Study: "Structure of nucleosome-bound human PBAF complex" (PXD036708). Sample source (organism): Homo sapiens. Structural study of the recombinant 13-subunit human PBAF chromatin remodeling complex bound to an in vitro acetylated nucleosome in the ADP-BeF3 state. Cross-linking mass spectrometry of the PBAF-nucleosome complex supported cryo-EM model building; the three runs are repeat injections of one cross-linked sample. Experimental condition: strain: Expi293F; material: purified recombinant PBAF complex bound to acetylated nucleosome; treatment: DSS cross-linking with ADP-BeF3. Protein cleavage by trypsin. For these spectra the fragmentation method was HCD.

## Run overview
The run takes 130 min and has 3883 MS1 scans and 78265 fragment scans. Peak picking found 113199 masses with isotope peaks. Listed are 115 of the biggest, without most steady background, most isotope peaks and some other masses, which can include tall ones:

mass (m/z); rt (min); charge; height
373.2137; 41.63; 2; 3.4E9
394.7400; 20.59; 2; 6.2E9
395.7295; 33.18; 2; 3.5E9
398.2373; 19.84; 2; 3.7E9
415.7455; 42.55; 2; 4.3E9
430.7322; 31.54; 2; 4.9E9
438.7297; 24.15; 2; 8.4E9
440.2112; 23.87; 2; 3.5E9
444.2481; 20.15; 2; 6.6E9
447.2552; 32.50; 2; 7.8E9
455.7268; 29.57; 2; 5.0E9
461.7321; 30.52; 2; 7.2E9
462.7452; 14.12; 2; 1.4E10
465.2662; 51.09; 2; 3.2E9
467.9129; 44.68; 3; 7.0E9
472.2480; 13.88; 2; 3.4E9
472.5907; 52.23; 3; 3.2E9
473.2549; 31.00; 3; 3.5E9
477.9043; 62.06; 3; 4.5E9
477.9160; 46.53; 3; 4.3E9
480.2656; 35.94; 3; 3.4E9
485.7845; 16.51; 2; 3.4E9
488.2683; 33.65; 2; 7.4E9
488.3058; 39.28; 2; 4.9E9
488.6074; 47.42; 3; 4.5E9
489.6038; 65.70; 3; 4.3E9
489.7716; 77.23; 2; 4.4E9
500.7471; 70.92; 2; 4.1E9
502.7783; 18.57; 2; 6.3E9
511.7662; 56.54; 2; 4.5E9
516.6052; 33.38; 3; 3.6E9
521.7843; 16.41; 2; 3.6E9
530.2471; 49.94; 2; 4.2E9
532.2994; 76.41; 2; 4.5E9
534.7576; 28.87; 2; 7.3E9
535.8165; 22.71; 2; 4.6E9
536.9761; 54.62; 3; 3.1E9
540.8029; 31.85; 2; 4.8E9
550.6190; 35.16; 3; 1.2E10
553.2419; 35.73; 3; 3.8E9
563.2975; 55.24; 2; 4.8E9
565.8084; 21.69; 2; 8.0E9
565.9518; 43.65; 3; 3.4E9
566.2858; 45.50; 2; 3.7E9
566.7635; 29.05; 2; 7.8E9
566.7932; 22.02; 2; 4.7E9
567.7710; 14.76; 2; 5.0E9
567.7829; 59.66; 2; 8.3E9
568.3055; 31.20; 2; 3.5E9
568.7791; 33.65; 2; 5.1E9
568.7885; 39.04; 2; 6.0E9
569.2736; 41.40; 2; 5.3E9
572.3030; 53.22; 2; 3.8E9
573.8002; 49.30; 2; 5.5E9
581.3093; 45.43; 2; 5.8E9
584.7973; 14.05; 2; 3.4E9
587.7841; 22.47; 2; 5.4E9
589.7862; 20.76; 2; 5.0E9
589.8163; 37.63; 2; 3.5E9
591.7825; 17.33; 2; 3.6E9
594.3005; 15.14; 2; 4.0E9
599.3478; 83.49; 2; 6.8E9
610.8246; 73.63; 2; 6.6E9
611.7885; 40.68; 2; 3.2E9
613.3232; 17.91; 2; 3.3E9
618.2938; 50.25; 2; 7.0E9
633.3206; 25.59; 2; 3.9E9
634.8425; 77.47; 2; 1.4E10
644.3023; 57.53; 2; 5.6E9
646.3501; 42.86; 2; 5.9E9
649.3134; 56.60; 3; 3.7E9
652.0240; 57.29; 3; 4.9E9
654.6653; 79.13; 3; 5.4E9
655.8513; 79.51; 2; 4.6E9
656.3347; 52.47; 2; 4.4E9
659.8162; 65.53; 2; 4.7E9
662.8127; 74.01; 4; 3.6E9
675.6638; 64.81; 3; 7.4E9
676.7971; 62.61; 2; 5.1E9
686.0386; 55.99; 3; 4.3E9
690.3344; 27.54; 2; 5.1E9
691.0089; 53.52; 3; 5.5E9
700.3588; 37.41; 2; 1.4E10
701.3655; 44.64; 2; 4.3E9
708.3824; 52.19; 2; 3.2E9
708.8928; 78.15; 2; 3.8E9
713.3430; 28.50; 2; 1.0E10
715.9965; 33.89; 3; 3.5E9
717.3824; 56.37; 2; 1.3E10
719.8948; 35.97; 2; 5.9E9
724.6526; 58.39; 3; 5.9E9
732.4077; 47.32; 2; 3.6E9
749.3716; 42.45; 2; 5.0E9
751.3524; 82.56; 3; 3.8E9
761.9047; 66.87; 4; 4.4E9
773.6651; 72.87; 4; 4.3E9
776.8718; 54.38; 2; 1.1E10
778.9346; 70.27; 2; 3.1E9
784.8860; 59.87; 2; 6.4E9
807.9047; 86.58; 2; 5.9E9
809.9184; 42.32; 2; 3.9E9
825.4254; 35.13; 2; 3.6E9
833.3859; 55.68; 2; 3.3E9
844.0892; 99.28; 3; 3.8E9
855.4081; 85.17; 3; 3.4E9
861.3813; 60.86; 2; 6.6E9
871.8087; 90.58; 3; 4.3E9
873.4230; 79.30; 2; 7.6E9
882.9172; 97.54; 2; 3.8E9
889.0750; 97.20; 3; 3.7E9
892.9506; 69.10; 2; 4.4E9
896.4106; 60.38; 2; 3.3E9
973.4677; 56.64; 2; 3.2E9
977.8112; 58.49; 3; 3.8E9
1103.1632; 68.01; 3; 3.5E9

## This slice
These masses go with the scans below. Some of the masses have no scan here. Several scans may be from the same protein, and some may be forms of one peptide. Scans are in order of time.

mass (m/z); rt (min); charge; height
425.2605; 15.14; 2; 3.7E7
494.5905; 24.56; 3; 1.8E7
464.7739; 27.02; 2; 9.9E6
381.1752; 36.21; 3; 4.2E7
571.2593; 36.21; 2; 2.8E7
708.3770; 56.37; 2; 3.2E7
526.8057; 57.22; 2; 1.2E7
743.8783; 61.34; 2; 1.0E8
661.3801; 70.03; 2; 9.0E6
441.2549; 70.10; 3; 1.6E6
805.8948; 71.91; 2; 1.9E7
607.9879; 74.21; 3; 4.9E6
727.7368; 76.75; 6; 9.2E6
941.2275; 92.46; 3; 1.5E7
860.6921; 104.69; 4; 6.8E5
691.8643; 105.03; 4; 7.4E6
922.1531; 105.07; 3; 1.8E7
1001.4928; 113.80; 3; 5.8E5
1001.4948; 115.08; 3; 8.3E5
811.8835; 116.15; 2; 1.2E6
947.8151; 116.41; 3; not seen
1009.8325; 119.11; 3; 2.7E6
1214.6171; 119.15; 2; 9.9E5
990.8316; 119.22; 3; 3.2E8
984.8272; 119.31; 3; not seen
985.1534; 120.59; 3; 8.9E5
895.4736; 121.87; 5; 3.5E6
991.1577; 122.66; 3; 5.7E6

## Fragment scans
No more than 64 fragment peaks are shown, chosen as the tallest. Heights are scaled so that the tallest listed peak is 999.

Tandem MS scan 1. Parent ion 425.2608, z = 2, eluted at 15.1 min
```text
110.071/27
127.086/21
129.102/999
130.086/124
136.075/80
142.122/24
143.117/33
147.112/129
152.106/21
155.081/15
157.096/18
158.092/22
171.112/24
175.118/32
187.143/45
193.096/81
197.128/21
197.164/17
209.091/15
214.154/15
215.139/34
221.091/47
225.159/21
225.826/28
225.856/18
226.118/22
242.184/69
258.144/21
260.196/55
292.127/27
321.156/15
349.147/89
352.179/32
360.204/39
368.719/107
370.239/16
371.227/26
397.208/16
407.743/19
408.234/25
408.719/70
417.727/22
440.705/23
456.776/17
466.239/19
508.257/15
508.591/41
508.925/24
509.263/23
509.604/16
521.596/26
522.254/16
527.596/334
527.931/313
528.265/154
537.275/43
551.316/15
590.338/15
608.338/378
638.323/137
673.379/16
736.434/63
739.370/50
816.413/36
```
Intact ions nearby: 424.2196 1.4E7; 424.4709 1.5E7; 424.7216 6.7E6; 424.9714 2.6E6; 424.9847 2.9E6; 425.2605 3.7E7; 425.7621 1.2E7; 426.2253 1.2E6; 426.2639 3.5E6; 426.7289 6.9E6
Best candidate: LKGYQLK [85%] / another sequence or form [15%]
Peak identities:
y(1)-H2O	129.102
y(1)-NH3	130.086
immonium Y	136.075
y(1)	147.112
b(2)-NH3	225.159
b(2)	242.184
y(2)	260.196
internal-GYQ	349.147
y(6)-NH3++	360.204
y(6)++	368.719
y(3)-NH3	371.227
y(4)	551.316
y(5)	608.338
y(6)	736.434

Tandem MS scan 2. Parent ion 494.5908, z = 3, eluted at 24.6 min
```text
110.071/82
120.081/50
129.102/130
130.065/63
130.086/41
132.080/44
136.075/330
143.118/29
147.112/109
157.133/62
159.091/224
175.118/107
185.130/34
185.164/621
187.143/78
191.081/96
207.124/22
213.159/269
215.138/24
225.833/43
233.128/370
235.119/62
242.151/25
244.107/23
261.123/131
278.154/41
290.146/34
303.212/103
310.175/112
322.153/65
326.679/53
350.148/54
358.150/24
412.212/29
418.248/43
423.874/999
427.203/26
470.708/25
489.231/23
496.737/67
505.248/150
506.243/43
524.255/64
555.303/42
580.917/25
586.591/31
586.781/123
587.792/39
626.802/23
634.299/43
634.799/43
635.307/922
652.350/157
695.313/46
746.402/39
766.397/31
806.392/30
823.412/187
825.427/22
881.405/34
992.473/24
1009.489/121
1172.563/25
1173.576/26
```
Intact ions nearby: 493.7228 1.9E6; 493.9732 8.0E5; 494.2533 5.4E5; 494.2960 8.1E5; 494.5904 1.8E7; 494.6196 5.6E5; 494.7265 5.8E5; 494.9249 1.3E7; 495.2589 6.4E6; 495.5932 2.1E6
Best candidate: VLPYWGNPHDRK [99%]
Peak identities:
immonium H	110.071
y(1)-H2O	129.102
y(1)-NH3	130.086
immonium Y	136.075
y(1)	147.112
immonium W	159.091
a(2)	185.164
internal-PH-CO	207.124
b(2)	213.159
internal-PY-CO	233.128
internal-PH	235.119
internal-WG	244.107
internal-PY	261.123
y(4)++	278.154
y(2)	303.212
internal-YW-CO	322.153
y(5)++	326.679
internal-YW	350.148
internal-WGN	358.150
y(7)++	412.212
y(10)+++	423.874
y(8)-NH3++	496.737
y(8)++	505.248
internal-PHDR	506.243
b(9)-NH3++	524.255
y(4)	555.303
y(9)++	586.781
y(10)-NH3++	626.802
y(10)++	635.307
y(5)	652.350
y(6)	766.397
y(7)-NH3	806.392
y(7)	823.412
y(8)-NH3	992.473
y(8)	1009.489
y(9)	1172.563
y(9) 13C	1173.576

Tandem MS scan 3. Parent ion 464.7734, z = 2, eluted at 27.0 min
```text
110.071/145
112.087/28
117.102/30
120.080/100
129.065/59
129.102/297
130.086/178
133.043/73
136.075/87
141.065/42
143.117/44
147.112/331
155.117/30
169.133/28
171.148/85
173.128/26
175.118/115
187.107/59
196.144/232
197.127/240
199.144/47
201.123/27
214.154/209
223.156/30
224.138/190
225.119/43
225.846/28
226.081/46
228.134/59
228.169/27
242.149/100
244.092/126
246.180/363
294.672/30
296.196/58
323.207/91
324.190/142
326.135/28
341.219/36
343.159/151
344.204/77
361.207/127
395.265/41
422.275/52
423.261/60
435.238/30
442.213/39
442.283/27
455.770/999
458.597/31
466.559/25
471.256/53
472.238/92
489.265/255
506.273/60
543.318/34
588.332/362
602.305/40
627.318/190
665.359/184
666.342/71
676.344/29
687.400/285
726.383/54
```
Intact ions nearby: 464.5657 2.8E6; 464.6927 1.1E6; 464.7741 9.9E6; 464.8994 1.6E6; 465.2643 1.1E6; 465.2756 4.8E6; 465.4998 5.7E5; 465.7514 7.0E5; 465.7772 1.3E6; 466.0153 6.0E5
Best candidate: QLVVQDVK [99%]
Peak identities:
y(1)-H2O	129.102
y(1)-NH3	130.086
y(1)	147.112
internal-VV-CO	171.148
internal-VV	199.144
a(2)	214.154
b(2)-H2O	224.138
b(2)-NH3	225.119
internal-VQ	228.134
y(2)-H2O	228.169
b(2)	242.149
internal-QD	244.092
y(2)	246.180
y(5)++	294.672
b(3)-H2O	323.207
b(3)-NH3	324.190
b(3)	341.219
internal-VQD	343.159
y(6)++	344.204
y(3)	361.207
b(4)-H2O	422.275
b(4)-NH3	423.261
p-H2O++	455.770
y(4)-H2O	471.256
y(4)-NH3	472.238
y(4)	489.265
y(5)	588.332
b(6)-H2O	665.359
b(6)-NH3	666.342
y(6)	687.400

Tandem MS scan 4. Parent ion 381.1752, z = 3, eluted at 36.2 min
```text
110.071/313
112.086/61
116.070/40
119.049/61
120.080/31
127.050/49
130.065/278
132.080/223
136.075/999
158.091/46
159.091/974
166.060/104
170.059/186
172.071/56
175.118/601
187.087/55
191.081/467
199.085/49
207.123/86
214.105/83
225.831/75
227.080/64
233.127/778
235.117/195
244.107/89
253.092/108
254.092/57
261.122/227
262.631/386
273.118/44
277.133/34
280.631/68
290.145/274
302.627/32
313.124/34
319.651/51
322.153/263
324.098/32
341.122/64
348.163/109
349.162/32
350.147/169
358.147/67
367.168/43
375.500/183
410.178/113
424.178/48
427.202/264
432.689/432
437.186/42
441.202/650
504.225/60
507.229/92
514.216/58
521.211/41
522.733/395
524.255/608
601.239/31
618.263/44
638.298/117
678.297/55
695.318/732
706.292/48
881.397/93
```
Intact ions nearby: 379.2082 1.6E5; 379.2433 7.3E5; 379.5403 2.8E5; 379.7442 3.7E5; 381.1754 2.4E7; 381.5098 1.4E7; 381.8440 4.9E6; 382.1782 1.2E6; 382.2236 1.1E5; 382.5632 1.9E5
Best candidate: PYWGNPHDR [99%]
Peak identities:
immonium H	110.071
immonium R-NH3	112.086
immonium Y	136.075
y(1)-NH3	158.091
immonium W	159.091
internal-GN	172.071
y(1)	175.118
internal-PH-CO	207.123
y(3)++	214.105
a(2)	233.127
internal-PH	235.117
internal-WG	244.107
internal-HD	253.092
b(2)	261.122
y(4)++	262.631
y(2)-NH3	273.118
y(2)	290.145
y(5)++	319.651
internal-YW-CO	322.153
y(6)++	348.163
internal-NPH	349.162
internal-YW	350.147
internal-WGN	358.147
p-NH3+++	375.500
y(3)-NH3	410.178
y(3)	427.202
y(7)-NH3++	432.689
y(7)++	441.202
b(4)	504.225
y(4)-NH3	507.229
y(8)-NH3++	514.216
internal-YWGN	521.211
y(8)++	522.733
y(4)	524.255
b(5)-NH3	601.239
b(5)	618.263
y(5)	638.298
y(6)-NH3	678.297
y(6)	695.318
y(7)	881.397

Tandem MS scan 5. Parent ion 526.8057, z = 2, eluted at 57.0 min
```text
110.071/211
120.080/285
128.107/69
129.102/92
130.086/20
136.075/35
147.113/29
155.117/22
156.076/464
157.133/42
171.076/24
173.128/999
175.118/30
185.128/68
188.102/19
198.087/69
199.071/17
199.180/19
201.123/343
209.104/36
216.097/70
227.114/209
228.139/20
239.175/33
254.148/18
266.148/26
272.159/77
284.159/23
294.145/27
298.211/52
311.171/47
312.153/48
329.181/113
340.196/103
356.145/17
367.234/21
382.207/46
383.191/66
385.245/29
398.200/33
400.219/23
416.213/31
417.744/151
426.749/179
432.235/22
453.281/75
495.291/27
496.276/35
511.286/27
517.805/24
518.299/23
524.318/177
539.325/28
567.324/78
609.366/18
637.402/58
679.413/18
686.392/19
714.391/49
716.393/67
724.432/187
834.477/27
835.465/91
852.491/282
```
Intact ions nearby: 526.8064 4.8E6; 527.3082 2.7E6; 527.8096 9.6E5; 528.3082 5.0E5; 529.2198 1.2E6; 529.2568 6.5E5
Best candidate: TVQSIALLAH [99%]
Peak identities:
immonium H	110.071
y(1)	156.076
internal-IA-CO	157.133
a(2)	173.128
internal-IA	185.128
internal-QS-CO	188.102
internal-QS-H2O	198.087
b(2)	201.123
y(2)-H2O	209.104
internal-QS	216.097
y(2)	227.114
internal-SIA-H2O	254.148
internal-SIA	272.159
internal-IAL	298.211
b(3)-H2O	311.171
b(3)-NH3	312.153
b(3)	329.181
y(3)	340.196
internal-SIAL	385.245
b(4)-H2O	398.200
internal-QSIA	400.219
b(4)	416.213
y(8)-H2O++	417.744
y(8)++	426.749
y(4)	453.281
b(5)-H2O	511.286
p-H2O++	517.805
p-NH3++	518.299
y(5)	524.318
y(6)	637.402
y(7)	724.432
y(8)-H2O	834.477
y(8)-NH3	835.465
y(8)	852.491

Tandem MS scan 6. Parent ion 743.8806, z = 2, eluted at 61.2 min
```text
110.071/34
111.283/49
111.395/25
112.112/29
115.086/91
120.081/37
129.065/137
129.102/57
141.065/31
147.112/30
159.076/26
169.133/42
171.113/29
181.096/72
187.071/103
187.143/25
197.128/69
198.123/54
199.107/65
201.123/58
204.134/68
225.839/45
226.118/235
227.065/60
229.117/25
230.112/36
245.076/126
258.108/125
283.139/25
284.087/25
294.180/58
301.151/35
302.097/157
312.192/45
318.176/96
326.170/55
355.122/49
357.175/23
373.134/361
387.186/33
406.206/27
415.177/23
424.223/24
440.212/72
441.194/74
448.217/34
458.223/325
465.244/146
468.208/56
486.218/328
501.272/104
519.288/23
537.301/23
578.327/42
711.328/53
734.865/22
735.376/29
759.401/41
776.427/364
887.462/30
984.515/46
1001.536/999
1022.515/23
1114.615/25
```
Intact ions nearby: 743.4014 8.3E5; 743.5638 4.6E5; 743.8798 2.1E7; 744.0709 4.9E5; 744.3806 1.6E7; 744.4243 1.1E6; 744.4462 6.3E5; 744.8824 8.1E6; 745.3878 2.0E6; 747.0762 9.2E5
Best candidate: AGEDIPQPTIFNGK [90%]
Peak identities:
immonium F	120.081
b(2)	129.065
y(1)-H2O	129.102
y(1)	147.112
internal-GE-CO	159.076
internal-PT-CO	171.113
internal-PT-H2O	181.096
internal-GE	187.071
internal-PQ-CO	198.123
internal-PT	199.107
internal-DI-CO	201.123
y(2)	204.134
internal-PQ	226.118
internal-ED-H2O	227.065
internal-DI	229.117
a(3)	230.112
internal-ED	245.076
b(3)	258.108
internal-GED-H2O	284.087
internal-PTI-H2O	294.180
y(3)-NH3	301.151
internal-GED	302.097
internal-PTI	312.192
y(3)	318.176
internal-DIP	326.170
b(4)-H2O	355.122
b(4)	373.134
y(4)-NH3	448.217
a(5)	458.223
y(4)	465.244
b(5)-H2O	468.208
b(5)	486.218
y(9)++	501.272
internal-PQPTI	537.301
y(5)	578.327
b(7)	711.328
y(7)-NH3	759.401
y(7)	776.427
y(8)-NH3	887.462
y(9)-NH3	984.515
y(9)	1001.536
b(10)	1022.515
y(10)	1114.615

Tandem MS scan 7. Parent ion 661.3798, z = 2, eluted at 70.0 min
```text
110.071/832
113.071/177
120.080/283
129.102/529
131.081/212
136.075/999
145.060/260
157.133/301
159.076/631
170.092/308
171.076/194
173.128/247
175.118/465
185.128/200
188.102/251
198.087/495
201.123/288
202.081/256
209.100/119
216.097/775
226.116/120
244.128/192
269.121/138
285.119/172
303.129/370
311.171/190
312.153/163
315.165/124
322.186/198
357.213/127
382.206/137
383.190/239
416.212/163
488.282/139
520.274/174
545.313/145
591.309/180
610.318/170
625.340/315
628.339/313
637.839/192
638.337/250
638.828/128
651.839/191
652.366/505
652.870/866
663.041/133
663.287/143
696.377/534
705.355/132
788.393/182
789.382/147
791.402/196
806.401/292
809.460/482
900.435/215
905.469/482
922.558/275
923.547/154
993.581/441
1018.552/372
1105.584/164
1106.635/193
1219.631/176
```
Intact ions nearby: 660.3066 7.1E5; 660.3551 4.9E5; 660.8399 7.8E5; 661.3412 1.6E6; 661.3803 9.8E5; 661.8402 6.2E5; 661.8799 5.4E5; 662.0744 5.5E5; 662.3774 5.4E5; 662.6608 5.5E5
Best candidate: QSIALLAHLAER [99%]
Peak identities:
immonium H	110.071
y(1)	175.118
a(2)	188.102
b(2)-H2O	198.087
b(2)	216.097
b(3)-H2O	311.171
b(3)-NH3	312.153
internal-LAH	322.186
b(4)-H2O	382.206
b(4)-NH3	383.190
y(4)	488.282
y(5)	625.340
p-NH3++	652.870
y(6)	696.377
y(7)	809.460
y(9)	993.581

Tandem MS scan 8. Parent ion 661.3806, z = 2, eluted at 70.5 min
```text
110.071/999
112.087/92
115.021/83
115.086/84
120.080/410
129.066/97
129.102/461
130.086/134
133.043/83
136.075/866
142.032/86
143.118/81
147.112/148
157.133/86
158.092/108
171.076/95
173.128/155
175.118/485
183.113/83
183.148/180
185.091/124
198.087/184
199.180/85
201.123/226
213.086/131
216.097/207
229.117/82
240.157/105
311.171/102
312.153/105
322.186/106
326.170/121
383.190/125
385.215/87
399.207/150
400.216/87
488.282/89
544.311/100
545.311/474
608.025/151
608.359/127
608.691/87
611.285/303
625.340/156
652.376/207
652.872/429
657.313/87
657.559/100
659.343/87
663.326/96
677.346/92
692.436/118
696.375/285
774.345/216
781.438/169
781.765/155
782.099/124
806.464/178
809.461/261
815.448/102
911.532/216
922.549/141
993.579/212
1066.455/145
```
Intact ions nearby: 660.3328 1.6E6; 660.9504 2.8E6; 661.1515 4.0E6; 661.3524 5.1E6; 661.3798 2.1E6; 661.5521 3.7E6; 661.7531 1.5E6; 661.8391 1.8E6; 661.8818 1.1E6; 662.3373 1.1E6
The same precursor as scan 7. Recurring here: that scan's b(2), y(1), y(4), y(5), y(6), y(7) and y(9).
Best candidate: QSIALLAHLAER [99%]
Peak identities:
immonium H	110.071
immonium R-NH3	112.087
y(1)-NH3	158.092
y(1)	175.118
b(2)-H2O	198.087
b(2)	216.097
b(3)-H2O	311.171
b(3)-NH3	312.153
internal-LAH	322.186
b(4)-NH3	383.190
b(4)	400.216
y(4)	488.282
y(5)	625.340
p-H2O++	652.376
p-NH3++	652.872
y(6)	696.375
y(7)	809.461
y(8)	922.549
y(9)	993.579

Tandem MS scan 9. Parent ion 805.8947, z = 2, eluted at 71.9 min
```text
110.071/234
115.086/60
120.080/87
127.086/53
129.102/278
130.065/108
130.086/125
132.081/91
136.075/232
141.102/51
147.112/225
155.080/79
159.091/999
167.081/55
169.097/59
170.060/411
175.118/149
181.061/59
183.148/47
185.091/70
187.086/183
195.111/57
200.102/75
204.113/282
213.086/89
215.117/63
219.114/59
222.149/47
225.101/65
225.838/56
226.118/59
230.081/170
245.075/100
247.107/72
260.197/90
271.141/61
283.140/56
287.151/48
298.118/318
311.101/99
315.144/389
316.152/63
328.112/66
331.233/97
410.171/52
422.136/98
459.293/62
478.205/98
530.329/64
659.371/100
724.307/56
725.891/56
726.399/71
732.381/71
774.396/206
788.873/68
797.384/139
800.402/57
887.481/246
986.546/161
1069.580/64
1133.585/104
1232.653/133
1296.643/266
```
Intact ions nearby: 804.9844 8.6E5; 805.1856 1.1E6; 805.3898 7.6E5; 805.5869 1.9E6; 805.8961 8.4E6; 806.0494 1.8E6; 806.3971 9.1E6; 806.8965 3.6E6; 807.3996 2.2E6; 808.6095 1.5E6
Best candidate: WQYM[+15.9949]VLDEAQALK [99%]
Peak identities:
y(1)-H2O	129.102
y(1)-NH3	130.086
immonium Y	136.075
y(1)	147.112
immonium W	159.091
internal-AQ	200.102
internal-DE	245.075
y(2)	260.197
internal-AQA	271.141
a(2)	287.151
b(2)-NH3	298.118
b(2)	315.144
y(3)	331.233
internal-YM[+15.9949]V	410.171
y(4)	459.293
b(3)	478.205
y(5)	530.329
y(6)	659.371
b(5)	724.307
y(7)	774.396
p-NH3++	797.384
y(8)	887.481
y(9)	986.546
y(10)-CH4SO	1069.580
y(10)	1133.585
y(11)-CH4SO	1232.653
y(11)	1296.643

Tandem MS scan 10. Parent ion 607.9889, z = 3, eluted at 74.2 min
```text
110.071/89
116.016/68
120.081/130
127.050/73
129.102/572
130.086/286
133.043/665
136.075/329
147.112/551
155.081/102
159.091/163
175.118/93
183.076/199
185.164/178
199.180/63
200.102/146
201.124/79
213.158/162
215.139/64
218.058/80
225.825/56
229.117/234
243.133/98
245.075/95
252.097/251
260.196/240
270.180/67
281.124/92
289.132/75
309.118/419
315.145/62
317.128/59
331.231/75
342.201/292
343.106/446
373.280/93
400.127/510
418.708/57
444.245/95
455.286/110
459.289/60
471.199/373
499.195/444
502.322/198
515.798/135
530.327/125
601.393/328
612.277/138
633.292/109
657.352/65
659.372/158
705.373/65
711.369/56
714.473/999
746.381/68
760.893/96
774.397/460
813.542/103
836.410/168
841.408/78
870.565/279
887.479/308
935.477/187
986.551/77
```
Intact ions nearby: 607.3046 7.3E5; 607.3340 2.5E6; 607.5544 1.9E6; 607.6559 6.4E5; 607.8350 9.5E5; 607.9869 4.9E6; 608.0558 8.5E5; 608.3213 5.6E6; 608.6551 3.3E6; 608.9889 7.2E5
Compared with scan 9, this peptide measures about 211.17 Da heavier. The peaks in common include scan 9's y(2), y(3), y(4), y(5), y(6), y(7), y(8) and y(9). Shifted by that mass: scan 9's b(5) to 935.477 (b(7) here).
Best candidate: VKWQYMVLDEAQALK [99%]
Peak identities:
y(1)-H2O	129.102
y(1)-NH3	130.086
immonium Y	136.075
y(1)	147.112
immonium W	159.091
y(2)	260.196
y(3)	331.231
b(6)++	418.708
y(8)++	444.245
y(4)	459.289
y(5)	530.327
y(6)	659.372
b(5)	705.373
y(7)	774.397
b(6)	836.410
y(8)	887.479
b(7)	935.477
y(9)	986.551

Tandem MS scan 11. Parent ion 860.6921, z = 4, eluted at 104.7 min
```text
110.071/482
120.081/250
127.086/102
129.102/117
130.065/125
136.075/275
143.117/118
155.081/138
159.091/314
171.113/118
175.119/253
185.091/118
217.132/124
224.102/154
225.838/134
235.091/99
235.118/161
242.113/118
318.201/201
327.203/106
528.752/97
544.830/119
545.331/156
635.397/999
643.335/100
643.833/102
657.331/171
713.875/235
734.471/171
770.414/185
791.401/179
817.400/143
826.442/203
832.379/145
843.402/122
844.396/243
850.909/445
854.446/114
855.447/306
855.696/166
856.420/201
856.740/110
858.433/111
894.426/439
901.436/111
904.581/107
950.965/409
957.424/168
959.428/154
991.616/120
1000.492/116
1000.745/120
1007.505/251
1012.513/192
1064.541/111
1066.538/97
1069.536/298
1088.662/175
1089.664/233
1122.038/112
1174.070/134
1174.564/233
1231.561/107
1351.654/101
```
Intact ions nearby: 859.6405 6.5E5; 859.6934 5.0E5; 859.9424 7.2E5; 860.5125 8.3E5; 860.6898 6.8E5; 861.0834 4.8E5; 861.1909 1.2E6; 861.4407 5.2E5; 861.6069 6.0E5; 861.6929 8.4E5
Best candidate: LAERENIWGPFLIISPASTLNNWHQEFTR [90%]
Peak identities:
immonium H	110.071
immonium F	120.081
immonium W	159.091
y(1)	175.119
b(11)++	657.331
b(12)++	713.875
b(13)++	770.414
y(6)	817.400
b(7)	826.442
y(14)++	850.909
p-NH3++++	856.420
y(15)++	894.426
y(16)++	950.965
y(17)++	1007.505
b(8)	1012.513
b(9)	1069.536
y(9)	1231.561

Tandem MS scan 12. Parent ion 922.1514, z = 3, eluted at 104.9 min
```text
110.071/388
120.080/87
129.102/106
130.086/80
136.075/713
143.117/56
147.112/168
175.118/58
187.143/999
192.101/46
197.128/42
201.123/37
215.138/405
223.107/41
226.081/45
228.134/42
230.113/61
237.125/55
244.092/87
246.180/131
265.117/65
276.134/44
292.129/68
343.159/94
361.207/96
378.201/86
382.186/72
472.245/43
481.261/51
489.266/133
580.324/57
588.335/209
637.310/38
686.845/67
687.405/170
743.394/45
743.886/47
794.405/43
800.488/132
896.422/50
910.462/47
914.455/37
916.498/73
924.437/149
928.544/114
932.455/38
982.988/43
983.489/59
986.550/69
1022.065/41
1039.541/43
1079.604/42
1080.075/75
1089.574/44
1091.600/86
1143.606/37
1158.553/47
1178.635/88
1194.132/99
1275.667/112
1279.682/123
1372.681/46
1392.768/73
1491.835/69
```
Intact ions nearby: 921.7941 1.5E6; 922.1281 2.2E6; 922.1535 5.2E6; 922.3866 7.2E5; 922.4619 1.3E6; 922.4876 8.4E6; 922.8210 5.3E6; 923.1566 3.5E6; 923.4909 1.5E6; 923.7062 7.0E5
Against scan 3, this peptide measures about 1835.90 Da heavier. Recurring here: that scan's y(1), y(2), y(3), y(4), y(5) and y(6).
Best candidate: TLYTQDAPFHVVITSYQLVVQDVK [99%]
Peak identities:
immonium H	110.071
immonium F	120.080
y(1)-H2O	129.102
y(1)-NH3	130.086
immonium Y	136.075
y(1)	147.112
a(2)	187.143
b(2)-H2O	197.128
b(2)	215.138
internal-VQ	228.134
internal-TQ	230.113
internal-YT-CO	237.125
internal-QD	244.092
y(2)	246.180
internal-YT	265.117
internal-YQ	292.129
internal-VQD	343.159
y(3)	361.207
b(3)	378.201
internal-PFH	382.186
y(4)-NH3	472.245
y(4)	489.266
internal-PFHVV	580.324
y(5)	588.335
b(11)++	637.310
b(12)++	686.845
y(6)	687.405
b(13)++	743.394
y(7)	800.488
y(8)	928.544
b(17)++	982.988
b(17)++ 13C	983.489
y(17)++	986.550
y(18)++	1022.065
b(18)++	1039.541
y(9)	1091.600
y(20)++	1143.606
y(10)	1178.635
y(21)++	1194.132
y(22)++	1275.667
y(11)	1279.682
b(12)	1372.681
y(12)	1392.768
y(13)	1491.835

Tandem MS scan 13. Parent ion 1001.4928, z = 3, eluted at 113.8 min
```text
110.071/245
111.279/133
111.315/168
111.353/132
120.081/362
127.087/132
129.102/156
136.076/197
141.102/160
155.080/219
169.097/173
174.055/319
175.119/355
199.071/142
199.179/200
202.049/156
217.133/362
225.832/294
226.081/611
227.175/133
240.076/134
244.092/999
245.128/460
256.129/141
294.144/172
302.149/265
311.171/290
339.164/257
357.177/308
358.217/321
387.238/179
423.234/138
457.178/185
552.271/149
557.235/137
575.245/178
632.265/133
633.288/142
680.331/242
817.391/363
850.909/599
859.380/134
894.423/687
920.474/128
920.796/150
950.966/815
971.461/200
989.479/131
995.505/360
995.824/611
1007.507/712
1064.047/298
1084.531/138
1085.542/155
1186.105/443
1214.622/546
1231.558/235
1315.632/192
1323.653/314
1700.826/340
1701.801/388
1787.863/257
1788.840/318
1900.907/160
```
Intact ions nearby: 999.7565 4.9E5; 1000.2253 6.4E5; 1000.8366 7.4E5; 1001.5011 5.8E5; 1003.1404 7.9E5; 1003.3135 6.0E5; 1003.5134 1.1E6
Relative to scan 11, this peptide measures about 437.28 Da lighter. Recurring here: that scan's y(1), y(6), y(9), y(14)++, y(15)++, y(16)++ and y(17)++. Moved by the same mass: scan 11's b(9) to 632.265 (b(5) here).
Best candidate: ENIW[+31.9898]GPFLIISPASTLNNWHQEFTR [90%]
Peak identities:
immonium H	110.071
immonium F	120.081
internal-GP-CO	127.087
internal-PA-CO	141.102
internal-GP	155.080
internal-PA	169.097
y(1)	175.119
internal-LI-CO	199.179
internal-PF-CO	217.133
b(2)-H2O	226.081
internal-LI	227.175
b(2)	244.092
internal-PF	245.128
internal-SPA	256.129
internal-GPF	302.149
b(3)-H2O	339.164
b(3)	357.177
y(3)	423.234
y(4)	552.271
b(4)-H2O	557.235
b(4)	575.245
b(5)	632.265
y(5)	680.331
y(6)	817.391
y(14)++	850.909
y(15)++	894.423
y(16)++	950.966
b(8)-H2O	971.461
b(8)	989.479
p-NH3+++	995.824
y(17)++	1007.507
y(18)++	1064.047
y(20)++	1186.105
y(21)++	1214.622
y(9)	1231.558
y(22)++	1323.653
y(16)	1900.907

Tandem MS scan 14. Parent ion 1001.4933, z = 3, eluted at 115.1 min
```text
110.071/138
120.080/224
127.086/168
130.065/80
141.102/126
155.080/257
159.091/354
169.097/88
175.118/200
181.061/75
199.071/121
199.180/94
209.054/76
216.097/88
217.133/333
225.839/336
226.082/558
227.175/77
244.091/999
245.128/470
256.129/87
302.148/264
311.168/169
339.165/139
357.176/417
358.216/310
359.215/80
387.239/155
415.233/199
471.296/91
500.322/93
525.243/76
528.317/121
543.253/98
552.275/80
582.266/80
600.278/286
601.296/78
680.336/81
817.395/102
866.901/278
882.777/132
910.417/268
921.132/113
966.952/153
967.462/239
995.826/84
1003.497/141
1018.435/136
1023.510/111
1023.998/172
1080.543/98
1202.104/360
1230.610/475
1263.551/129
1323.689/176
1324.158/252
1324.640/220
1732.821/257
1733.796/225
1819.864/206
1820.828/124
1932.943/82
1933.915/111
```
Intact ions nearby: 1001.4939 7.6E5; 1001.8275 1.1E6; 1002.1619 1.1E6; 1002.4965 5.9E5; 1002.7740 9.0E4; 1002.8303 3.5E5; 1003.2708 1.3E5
Same precursor as scan 13. A modification may sit on another residue here, which would move the fragments between the two sites. Shared peaks include that scan's b(2), b(3), y(1), y(4), y(5) and y(6).
Best candidate: ENIWGPFLIISPASTLNNW[+31.9898]HQEFTR [90%]
Peak identities:
immonium H	110.071
immonium F	120.080
internal-GP-CO	127.086
internal-PA-CO	141.102
internal-GP	155.080
immonium W	159.091
internal-PA	169.097
y(1)	175.118
internal-LI-CO	199.180
a(2)	216.097
internal-PF-CO	217.133
b(2)-H2O	226.082
internal-LI	227.175
b(2)	244.091
internal-PF	245.128
internal-SPA	256.129
internal-GPF	302.148
b(3)-H2O	339.165
b(3)	357.176
internal-GPFL	415.233
internal-PFLI	471.296
b(4)-H2O	525.243
b(4)	543.253
y(4)	552.275
b(5)-H2O	582.266
b(5)	600.278
y(5)	680.336
y(6)	817.395
y(14)++	866.901
y(22)+++	882.777
y(15)++	910.417
y(16)++	966.952
y(16)++ 13C	967.462
p-NH3+++	995.826
y(7)-NH3	1018.435
y(17)++	1023.510
y(20)++	1202.104
y(21)++	1230.610
y(9)	1263.551
y(14)	1732.821
y(15)	1819.864
y(16)	1932.943

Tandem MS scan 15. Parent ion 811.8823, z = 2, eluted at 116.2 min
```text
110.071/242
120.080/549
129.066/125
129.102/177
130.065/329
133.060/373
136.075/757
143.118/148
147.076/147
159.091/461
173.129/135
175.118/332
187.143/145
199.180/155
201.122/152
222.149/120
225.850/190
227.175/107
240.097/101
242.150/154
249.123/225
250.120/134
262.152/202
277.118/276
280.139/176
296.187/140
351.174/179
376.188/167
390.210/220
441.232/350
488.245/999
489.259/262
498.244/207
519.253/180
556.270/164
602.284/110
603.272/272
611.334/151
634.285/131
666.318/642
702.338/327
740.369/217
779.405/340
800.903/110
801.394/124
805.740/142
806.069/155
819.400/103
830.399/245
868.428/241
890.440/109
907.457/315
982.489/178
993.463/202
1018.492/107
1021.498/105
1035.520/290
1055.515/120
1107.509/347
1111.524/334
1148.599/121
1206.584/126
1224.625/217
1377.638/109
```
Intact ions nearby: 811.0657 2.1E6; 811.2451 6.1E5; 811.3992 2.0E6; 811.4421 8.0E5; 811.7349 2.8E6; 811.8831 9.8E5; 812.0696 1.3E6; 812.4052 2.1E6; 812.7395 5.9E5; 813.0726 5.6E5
Best candidate: unassigned

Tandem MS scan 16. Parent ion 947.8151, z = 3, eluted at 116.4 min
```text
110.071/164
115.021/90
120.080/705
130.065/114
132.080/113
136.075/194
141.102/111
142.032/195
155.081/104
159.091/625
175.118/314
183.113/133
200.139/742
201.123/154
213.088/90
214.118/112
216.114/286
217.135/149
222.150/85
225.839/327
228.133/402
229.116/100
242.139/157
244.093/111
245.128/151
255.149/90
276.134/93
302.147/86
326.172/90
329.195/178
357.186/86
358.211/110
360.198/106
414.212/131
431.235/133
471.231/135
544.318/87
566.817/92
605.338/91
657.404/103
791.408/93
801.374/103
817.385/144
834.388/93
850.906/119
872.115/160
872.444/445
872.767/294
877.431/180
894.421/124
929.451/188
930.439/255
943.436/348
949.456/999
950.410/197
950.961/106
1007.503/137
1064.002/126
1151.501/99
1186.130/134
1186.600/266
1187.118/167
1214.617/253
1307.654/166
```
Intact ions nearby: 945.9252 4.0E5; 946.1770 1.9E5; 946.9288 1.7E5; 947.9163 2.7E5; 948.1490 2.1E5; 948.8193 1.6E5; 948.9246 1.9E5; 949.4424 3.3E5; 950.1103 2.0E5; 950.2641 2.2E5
Compared with scan 11, this peptide measures about 598.32 Da lighter. Shared peaks include that scan's y(1), y(6), y(14)++, y(15)++, y(16)++ and y(17)++. Moved by the same mass: that scan's b(9) to 471.231 (b(4) here).
Best candidate: NIWGPFLIISPASTLNNWHQEFTR [90%]
Peak identities:
immonium H	110.071
immonium F	120.080
immonium W	159.091
y(1)	175.118
a(2)	200.139
b(2)	228.133
internal-GPF	302.147
internal-PFL	358.211
b(3)	414.212
b(4)	471.231
y(6)	817.385
y(14)++	850.906
y(15)++	894.421
y(16)++	950.961
y(17)++	1007.503
y(21)++	1214.617
y(22)++	1307.654

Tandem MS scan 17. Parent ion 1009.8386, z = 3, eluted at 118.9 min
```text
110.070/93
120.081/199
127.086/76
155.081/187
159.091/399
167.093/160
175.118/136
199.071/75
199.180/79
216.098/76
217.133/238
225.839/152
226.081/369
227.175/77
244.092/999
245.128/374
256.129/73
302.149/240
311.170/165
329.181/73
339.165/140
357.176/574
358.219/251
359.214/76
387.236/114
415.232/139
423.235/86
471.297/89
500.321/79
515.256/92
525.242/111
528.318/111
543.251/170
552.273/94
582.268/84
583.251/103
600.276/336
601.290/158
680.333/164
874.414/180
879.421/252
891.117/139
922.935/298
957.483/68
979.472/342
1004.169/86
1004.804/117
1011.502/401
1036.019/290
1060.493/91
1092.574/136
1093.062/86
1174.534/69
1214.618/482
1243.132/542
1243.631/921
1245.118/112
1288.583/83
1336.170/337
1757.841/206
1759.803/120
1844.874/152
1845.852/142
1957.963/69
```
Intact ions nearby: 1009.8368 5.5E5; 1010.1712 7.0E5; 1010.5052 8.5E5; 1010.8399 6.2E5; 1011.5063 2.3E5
Relative to scan 14, this peptide measures about 25.04 Da heavier. The peaks in common include scan 14's b(2), b(3), b(4), b(5), y(1), y(4) and y(5). Shifted by that mass, divided by the ion's charge: scan 14's y(9) to 1288.583, y(14) to 1757.841, y(14)++ to 879.421, y(15) to 1844.874, y(15)++ to 922.935.
Best candidate: ENIWGPFLIISPASTLNNWH[+57.0215]QEFTR [90%]
Peak identities:
immonium H	110.070
immonium F	120.081
internal-GP-CO	127.086
internal-GP	155.081
immonium W	159.091
y(1)	175.118
internal-LI-CO	199.180
a(2)	216.098
internal-PF-CO	217.133
b(2)-H2O	226.081
internal-LI	227.175
b(2)	244.092
internal-PF	245.128
internal-SPA	256.129
internal-GPF	302.149
a(3)	329.181
b(3)-H2O	339.165
b(3)	357.176
internal-GPFL	415.232
y(3)	423.235
internal-PFLI	471.297
a(4)	515.256
b(4)-H2O	525.242
b(4)	543.251
y(4)	552.273
b(5)-H2O	582.268
b(5)-NH3	583.251
b(5)	600.276
y(5)	680.333
y(6)	874.414
y(14)++	879.421
y(22)+++	891.117
y(15)++	922.935
b(8)	957.483
y(16)++	979.472
p-NH3+++	1004.169
y(17)++	1036.019
y(7)	1060.493
y(18)++	1092.574
y(8)	1174.534
y(20)++	1214.618
y(21)++	1243.132
y(21)++ 13C	1243.631
y(9)	1288.583
y(22)++	1336.170
y(14)	1757.841
y(15)	1844.874
y(16)	1957.963

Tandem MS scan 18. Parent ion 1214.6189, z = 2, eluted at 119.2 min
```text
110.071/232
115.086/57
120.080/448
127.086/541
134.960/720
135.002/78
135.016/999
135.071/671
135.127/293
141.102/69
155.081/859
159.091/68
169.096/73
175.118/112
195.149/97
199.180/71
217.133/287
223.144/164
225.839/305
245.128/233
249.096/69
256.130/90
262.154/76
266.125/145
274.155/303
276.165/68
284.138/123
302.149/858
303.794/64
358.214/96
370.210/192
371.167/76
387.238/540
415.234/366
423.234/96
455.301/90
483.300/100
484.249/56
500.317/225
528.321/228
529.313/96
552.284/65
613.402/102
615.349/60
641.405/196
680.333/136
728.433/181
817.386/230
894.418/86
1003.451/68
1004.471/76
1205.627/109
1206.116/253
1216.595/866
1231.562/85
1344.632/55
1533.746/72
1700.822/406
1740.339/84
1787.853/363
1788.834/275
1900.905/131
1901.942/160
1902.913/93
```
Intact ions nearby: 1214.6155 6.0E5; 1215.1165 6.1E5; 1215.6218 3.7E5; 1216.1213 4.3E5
Against scan 16, this peptide measures about 413.20 Da lighter. The peaks in common include scan 16's y(1), y(6) and y(15)++.
Best candidate: GPFLIISPASTLNNWHQEFTR [99%]
Peak identities:
immonium H	110.071
immonium F	120.080
a(2)	127.086
internal-PA-CO	141.102
b(2)	155.081
immonium W	159.091
internal-PA	169.096
y(1)	175.118
internal-PF-CO	217.133
internal-PF	245.128
internal-SPA	256.130
internal-HQ	266.125
a(3)	274.155
y(2)	276.165
b(3)-H2O	284.138
b(3)	302.149
internal-PFL	358.214
a(4)	387.238
b(4)	415.234
y(3)	423.234
b(5)	528.321
y(4)	552.284
a(6)	613.402
b(6)	641.405
y(5)	680.333
b(7)	728.433
y(6)	817.386
y(15)++	894.418
p-H2O++	1205.627
p-NH3++	1206.116
y(9)	1231.562
y(10)	1344.632
y(14)	1700.822
y(15)	1787.853
y(16)	1900.905

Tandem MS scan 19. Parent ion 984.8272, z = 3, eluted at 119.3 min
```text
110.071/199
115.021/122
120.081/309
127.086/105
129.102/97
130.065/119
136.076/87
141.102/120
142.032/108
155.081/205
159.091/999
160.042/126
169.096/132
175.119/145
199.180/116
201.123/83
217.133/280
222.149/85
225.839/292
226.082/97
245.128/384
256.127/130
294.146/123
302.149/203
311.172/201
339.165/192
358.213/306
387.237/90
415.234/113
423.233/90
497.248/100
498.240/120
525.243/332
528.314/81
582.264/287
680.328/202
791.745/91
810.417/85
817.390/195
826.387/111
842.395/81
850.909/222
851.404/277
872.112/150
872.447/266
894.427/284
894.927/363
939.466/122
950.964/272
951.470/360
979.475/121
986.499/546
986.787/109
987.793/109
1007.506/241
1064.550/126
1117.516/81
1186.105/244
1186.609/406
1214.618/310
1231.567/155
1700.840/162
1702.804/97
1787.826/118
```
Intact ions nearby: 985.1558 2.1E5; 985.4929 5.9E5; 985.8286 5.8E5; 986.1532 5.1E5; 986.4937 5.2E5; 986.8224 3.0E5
Against scan 17, the neutral mass is about 75.03 Da lighter. Recurring here: that scan's y(1), y(3) and y(5). Shifted by that mass: scan 17's b(5) to 525.243 (b(4) here).
Best candidate: [-18.0106]-ENIWGPFLIISPASTLNNWHQEFTR [75%] / another sequence or form [25%]
Peak identities:
immonium H	110.071
immonium F	120.081
internal-GP-CO	127.086
internal-PA-CO	141.102
internal-GP	155.081
immonium W	159.091
internal-PA	169.096
y(1)	175.119
internal-IS	201.123
internal-PF-CO	217.133
b(2)	226.082
internal-PF	245.128
internal-SPA	256.127
internal-GPF	302.149
a(3)	311.172
b(3)	339.165
internal-PFL	358.213
internal-GPFL	415.234
y(3)	423.233
a(4)	497.248
b(4)	525.243
b(5)	582.264
y(5)	680.328
y(6)	817.390
b(7)	826.387
y(14)-NH3++	842.395
y(14)++	850.909
y(14)++ 13C	851.404
y(22)+++	872.112
y(22)+++ 13C	872.447
y(15)++	894.427
y(15)++ 13C	894.927
b(8)	939.466
y(16)++	950.964
y(16)++ 13C	951.470
y(17)++	1007.506
y(8)	1117.516
y(20)++	1186.105
y(20)++ 13C	1186.609
y(21)++	1214.618
y(9)	1231.567
y(15)	1787.826

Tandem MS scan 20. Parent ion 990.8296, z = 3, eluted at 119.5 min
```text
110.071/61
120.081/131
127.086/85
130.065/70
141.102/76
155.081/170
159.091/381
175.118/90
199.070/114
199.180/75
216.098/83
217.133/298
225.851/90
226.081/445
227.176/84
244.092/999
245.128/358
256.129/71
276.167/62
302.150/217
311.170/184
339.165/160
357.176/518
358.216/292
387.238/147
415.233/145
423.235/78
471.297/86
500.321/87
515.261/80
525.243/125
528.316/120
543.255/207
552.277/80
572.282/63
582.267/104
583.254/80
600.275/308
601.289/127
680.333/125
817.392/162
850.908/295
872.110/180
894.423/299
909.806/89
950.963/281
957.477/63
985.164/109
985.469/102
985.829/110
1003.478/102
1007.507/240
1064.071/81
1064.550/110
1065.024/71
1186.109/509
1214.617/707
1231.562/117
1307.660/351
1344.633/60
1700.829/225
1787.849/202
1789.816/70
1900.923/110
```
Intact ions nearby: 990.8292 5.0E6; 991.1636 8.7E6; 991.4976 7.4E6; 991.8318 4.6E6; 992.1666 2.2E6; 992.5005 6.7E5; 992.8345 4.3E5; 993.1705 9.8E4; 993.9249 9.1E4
Relative to scan 17, the neutral mass is about 57.03 Da lighter. Recurring here: scan 17's b(3), b(4), b(5), b(8), y(1), y(3), y(4) and y(5). Shifted by that mass, divided by the ion's charge: that scan's y(6) to 817.392, y(7) to 1003.478, y(9) to 1231.562, y(14)++ to 850.908, y(15) to 1787.849.
Best candidate: ENIWGPFLIISPASTLNNWHQEFTR [99%]
Peak identities:
immonium H	110.071
immonium F	120.081
internal-GP-CO	127.086
internal-GP	155.081
immonium W	159.091
y(1)	175.118
internal-LI-CO	199.180
a(2)	216.098
internal-PF-CO	217.133
b(2)-H2O	226.081
internal-LI	227.176
b(2)	244.092
internal-PF	245.128
internal-SPA	256.129
y(2)	276.167
internal-GPF	302.150
b(3)-H2O	339.165
b(3)	357.176
internal-GPFL	415.233
y(3)	423.235
internal-PFLI	471.297
a(4)	515.261
b(4)-H2O	525.243
b(4)	543.255
y(4)	552.277
a(5)	572.282
b(5)-H2O	582.267
b(5)-NH3	583.254
b(5)	600.275
y(5)	680.333
y(6)	817.392
y(14)++	850.908
y(22)+++	872.110
y(15)++	894.423
y(23)+++	909.806
y(16)++	950.963
b(8)	957.477
p-NH3+++	985.164
y(7)-H2O	985.469
y(7)	1003.478
y(17)++	1007.507
y(20)++	1186.109
y(21)++	1214.617
y(9)	1231.562
y(22)++	1307.660
y(10)	1344.633
y(15)	1787.849
y(16)	1900.923

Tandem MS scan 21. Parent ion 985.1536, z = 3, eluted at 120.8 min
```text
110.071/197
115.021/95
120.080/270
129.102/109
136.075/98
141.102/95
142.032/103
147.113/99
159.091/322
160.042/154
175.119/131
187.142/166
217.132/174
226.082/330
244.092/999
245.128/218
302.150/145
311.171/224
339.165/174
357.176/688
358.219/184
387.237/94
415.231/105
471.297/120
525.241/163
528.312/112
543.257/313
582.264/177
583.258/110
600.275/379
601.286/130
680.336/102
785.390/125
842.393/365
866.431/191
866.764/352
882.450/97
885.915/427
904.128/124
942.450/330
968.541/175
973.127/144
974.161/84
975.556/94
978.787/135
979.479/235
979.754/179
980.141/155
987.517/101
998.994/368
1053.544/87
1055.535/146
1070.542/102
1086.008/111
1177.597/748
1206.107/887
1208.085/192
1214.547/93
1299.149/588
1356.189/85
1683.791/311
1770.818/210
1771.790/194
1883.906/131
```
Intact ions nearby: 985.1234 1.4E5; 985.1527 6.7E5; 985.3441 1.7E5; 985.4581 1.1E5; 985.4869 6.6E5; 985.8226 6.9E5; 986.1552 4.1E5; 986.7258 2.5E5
Best candidate: ENIWGPFLIISPASTLN[-17.0265]NWHQEFTR [35%] / ENIWGPFLIISPASTLNN[-17.0265]WHQEFTR [35%] / another sequence or form [30%]
Positional isomers that this scan does not fully resolve.
Peak identities under the best match:
immonium H	110.071
immonium F	120.080
immonium W	159.091
y(1)	175.119
internal-PF-CO	217.132
b(2)-H2O	226.082
b(2)	244.092
internal-PF	245.128
internal-GPF	302.150
b(3)-H2O	339.165
b(3)	357.176
internal-GPFL	415.231
internal-PFLI	471.297
b(4)-H2O	525.241
b(4)	543.257
b(5)-H2O	582.264
b(5)-NH3	583.258
b(5)	600.275
y(5)	680.336
y(14)++	842.393
y(22)+++	866.431
y(22)+++ 13C	866.764
y(15)++	885.915
y(23)+++	904.128
y(16)++	942.450
p-NH3+++	979.479
y(17)++	998.994
b(9)-NH3	1053.544
y(18)++	1055.535
y(20)++	1177.597
y(21)++	1206.107
y(9)	1214.547
y(22)++	1299.149
y(14)	1683.791
y(15)	1770.818
y(16)	1883.906

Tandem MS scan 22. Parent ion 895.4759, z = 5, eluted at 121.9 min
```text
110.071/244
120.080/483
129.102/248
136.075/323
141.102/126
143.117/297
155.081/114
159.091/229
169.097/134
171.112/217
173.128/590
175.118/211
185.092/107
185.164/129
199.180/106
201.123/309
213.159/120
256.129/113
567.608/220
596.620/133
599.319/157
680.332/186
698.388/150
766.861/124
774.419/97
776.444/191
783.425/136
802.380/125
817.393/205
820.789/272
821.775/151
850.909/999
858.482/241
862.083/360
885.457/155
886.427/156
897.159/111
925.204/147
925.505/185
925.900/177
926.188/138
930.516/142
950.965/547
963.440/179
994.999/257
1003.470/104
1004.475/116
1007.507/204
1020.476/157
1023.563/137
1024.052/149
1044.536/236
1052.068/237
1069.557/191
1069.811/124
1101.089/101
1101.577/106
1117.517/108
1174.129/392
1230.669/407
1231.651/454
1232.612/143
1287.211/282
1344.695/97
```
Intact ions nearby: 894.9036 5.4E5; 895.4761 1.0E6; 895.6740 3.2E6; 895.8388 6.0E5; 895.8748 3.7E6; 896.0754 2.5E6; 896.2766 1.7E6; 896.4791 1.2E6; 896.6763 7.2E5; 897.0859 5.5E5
Relative to scan 11, this peptide measures about 1033.60 Da heavier. The peaks in common include that scan's y(1), y(6), y(14)++, y(16)++ and y(17)++. Shifted by that mass, divided by the ion's charge: that scan's b(11)++ to 1174.129 (b(21)++ here), b(12)++ to 1230.669 (b(22)++ here), b(13)++ to 1287.211 (b(23)++ here).
Best candidate: TVQSIALLAHLAERENIWGPFLIISPASTLNNWHQEFTR [90%]
Peak identities:
immonium H	110.071
immonium F	120.080
internal-PA-CO	141.102
internal-GP	155.081
immonium W	159.091
internal-PA	169.097
a(2)	173.128
y(1)	175.118
internal-SP	185.092
b(2)	201.123
internal-SPA	256.129
y(14)+++	567.608
y(15)+++	596.620
y(5)	680.332
y(12)++	766.861
y(13)++	802.380
y(6)	817.393
b(22)+++	820.789
y(14)++	850.909
b(23)+++	858.482
b(17)++	930.516
y(16)++	950.965
y(7)	1003.470
y(7) 13C	1004.475
y(17)++	1007.507
b(18)++	1023.563
b(19)++	1052.068
y(8)	1117.517
b(21)++	1174.129
b(22)++	1230.669
b(23)++	1287.211

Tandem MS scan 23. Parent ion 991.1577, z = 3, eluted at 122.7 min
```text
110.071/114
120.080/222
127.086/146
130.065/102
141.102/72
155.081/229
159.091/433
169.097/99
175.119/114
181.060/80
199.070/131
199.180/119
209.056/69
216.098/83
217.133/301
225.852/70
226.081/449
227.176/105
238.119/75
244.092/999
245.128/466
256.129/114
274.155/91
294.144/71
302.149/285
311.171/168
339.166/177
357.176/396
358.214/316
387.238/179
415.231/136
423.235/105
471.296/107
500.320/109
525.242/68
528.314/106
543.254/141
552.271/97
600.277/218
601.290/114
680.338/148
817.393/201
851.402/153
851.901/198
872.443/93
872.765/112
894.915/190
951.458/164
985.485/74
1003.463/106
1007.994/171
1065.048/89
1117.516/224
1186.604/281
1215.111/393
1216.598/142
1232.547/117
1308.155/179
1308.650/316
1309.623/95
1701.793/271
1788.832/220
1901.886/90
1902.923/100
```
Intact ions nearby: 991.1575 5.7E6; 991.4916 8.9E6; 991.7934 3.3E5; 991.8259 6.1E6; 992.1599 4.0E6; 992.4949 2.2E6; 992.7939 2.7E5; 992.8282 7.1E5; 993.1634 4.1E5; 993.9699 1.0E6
Against scan 20, the neutral mass is about 0.98 Da heavier. Recurring here: scan 20's b(4), b(5), y(1), y(3), y(4), y(5), y(6) and y(7). Moved by the same mass, divided by the ion's charge: scan 20's y(9) to 1232.547, y(14)++ to 851.402, y(15) to 1788.832, y(15)++ to 894.915, y(16)++ to 951.458.
Best candidate: ENIWGPFLIISPASTLN[+0.9840]NWHQEFTR [95%]
Peak identities:
immonium H	110.071
immonium F	120.080
internal-GP-CO	127.086
internal-PA-CO	141.102
internal-GP	155.081
immonium W	159.091
internal-PA	169.097
y(1)	175.119
internal-LI-CO	199.180
a(2)	216.098
internal-PF-CO	217.133
b(2)-H2O	226.081
internal-LI	227.176
internal-SPA-H2O	238.119
b(2)	244.092
internal-PF	245.128
internal-SPA	256.129
internal-GPF	302.149
b(3)-H2O	339.166
b(3)	357.176
internal-PFL	358.214
internal-GPFL	415.231
y(3)	423.235
internal-PFLI	471.296
b(4)-H2O	525.242
b(4)	543.254
y(4)	552.271
b(5)	600.277
y(5)	680.338
y(6)	817.393
y(14)++	851.402
y(14)++ 13C	851.901
y(22)+++	872.443
y(15)++	894.915
y(16)++	951.458
p-NH3+++	985.485
y(7)	1003.463
y(17)++	1007.994
y(8)	1117.516
y(20)++	1186.604
y(21)++	1215.111
y(9)	1232.547
y(22)++	1308.155
y(22)++ 13C	1308.650
y(14)	1701.793
y(15)	1788.832

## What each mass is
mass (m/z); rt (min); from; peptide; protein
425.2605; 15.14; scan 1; LKGYQLK; INO80
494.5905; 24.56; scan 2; VLPYWGNPHDRK; INO80
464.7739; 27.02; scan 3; QLVVQDVK; INO80
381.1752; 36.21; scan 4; PYWGNPHDR; INO80
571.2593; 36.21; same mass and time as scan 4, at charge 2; PYWGNPHDR; INO80
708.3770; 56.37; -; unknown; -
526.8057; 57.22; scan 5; TVQSIALLAH; INO80
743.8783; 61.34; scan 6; AGEDIPQPTIFNGK; INO80
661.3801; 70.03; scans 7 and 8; QSIALLAHLAER; INO80
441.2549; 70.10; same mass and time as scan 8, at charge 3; QSIALLAHLAER; INO80
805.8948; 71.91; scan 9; WQYM[+15.9949]VLDEAQALK; INO80
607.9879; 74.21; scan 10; VKWQYMVLDEAQALK; INO80
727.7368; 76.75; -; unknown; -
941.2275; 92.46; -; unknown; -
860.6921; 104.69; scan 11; LAERENIWGPFLIISPASTLNNWHQEFTR; INO80
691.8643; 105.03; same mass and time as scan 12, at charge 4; TLYTQDAPFHVVITSYQLVVQDVK; INO80
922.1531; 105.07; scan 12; TLYTQDAPFHVVITSYQLVVQDVK; INO80
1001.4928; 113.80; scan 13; ENIW[+31.9898]GPFLIISPASTLNNWHQEFTR; INO80
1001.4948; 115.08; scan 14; ENIWGPFLIISPASTLNNW[+31.9898]HQEFTR; INO80
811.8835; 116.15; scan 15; unknown; -
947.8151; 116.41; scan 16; NIWGPFLIISPASTLNNWHQEFTR; INO80
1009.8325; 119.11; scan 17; ENIWGPFLIISPASTLNNWH[+57.0215]QEFTR; INO80
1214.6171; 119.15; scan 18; GPFLIISPASTLNNWHQEFTR; INO80
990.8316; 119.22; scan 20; ENIWGPFLIISPASTLNNWHQEFTR; INO80
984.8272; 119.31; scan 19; [-18.0106]-ENIWGPFLIISPASTLNNWHQEFTR (uncertain); INO80, if the peptide is right
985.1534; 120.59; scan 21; ENIWGPFLIISPASTLN[-17.0265]NWHQEFTR (only a guess); INO80, if the peptide is right
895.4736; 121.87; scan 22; TVQSIALLAHLAERENIWGPFLIISPASTLNNWHQEFTR; INO80
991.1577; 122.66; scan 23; ENIWGPFLIISPASTLN[+0.9840]NWHQEFTR; INO80

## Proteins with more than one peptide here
- Scans 1, 2, 3, 4, 5, 6, 7, 8, 9, 10, 11, 12, 13, 14, 16, 17, 18, 20, 22 and 23: 15 peptides of Chromatin-remodeling ATPase INO80 (INO80, Q9ULG1). These scans cover residues 504-524, 550-588, 595-606, 616-639 and 644-658 of its 1556 residues. Scans 19 and 21 may belong here too.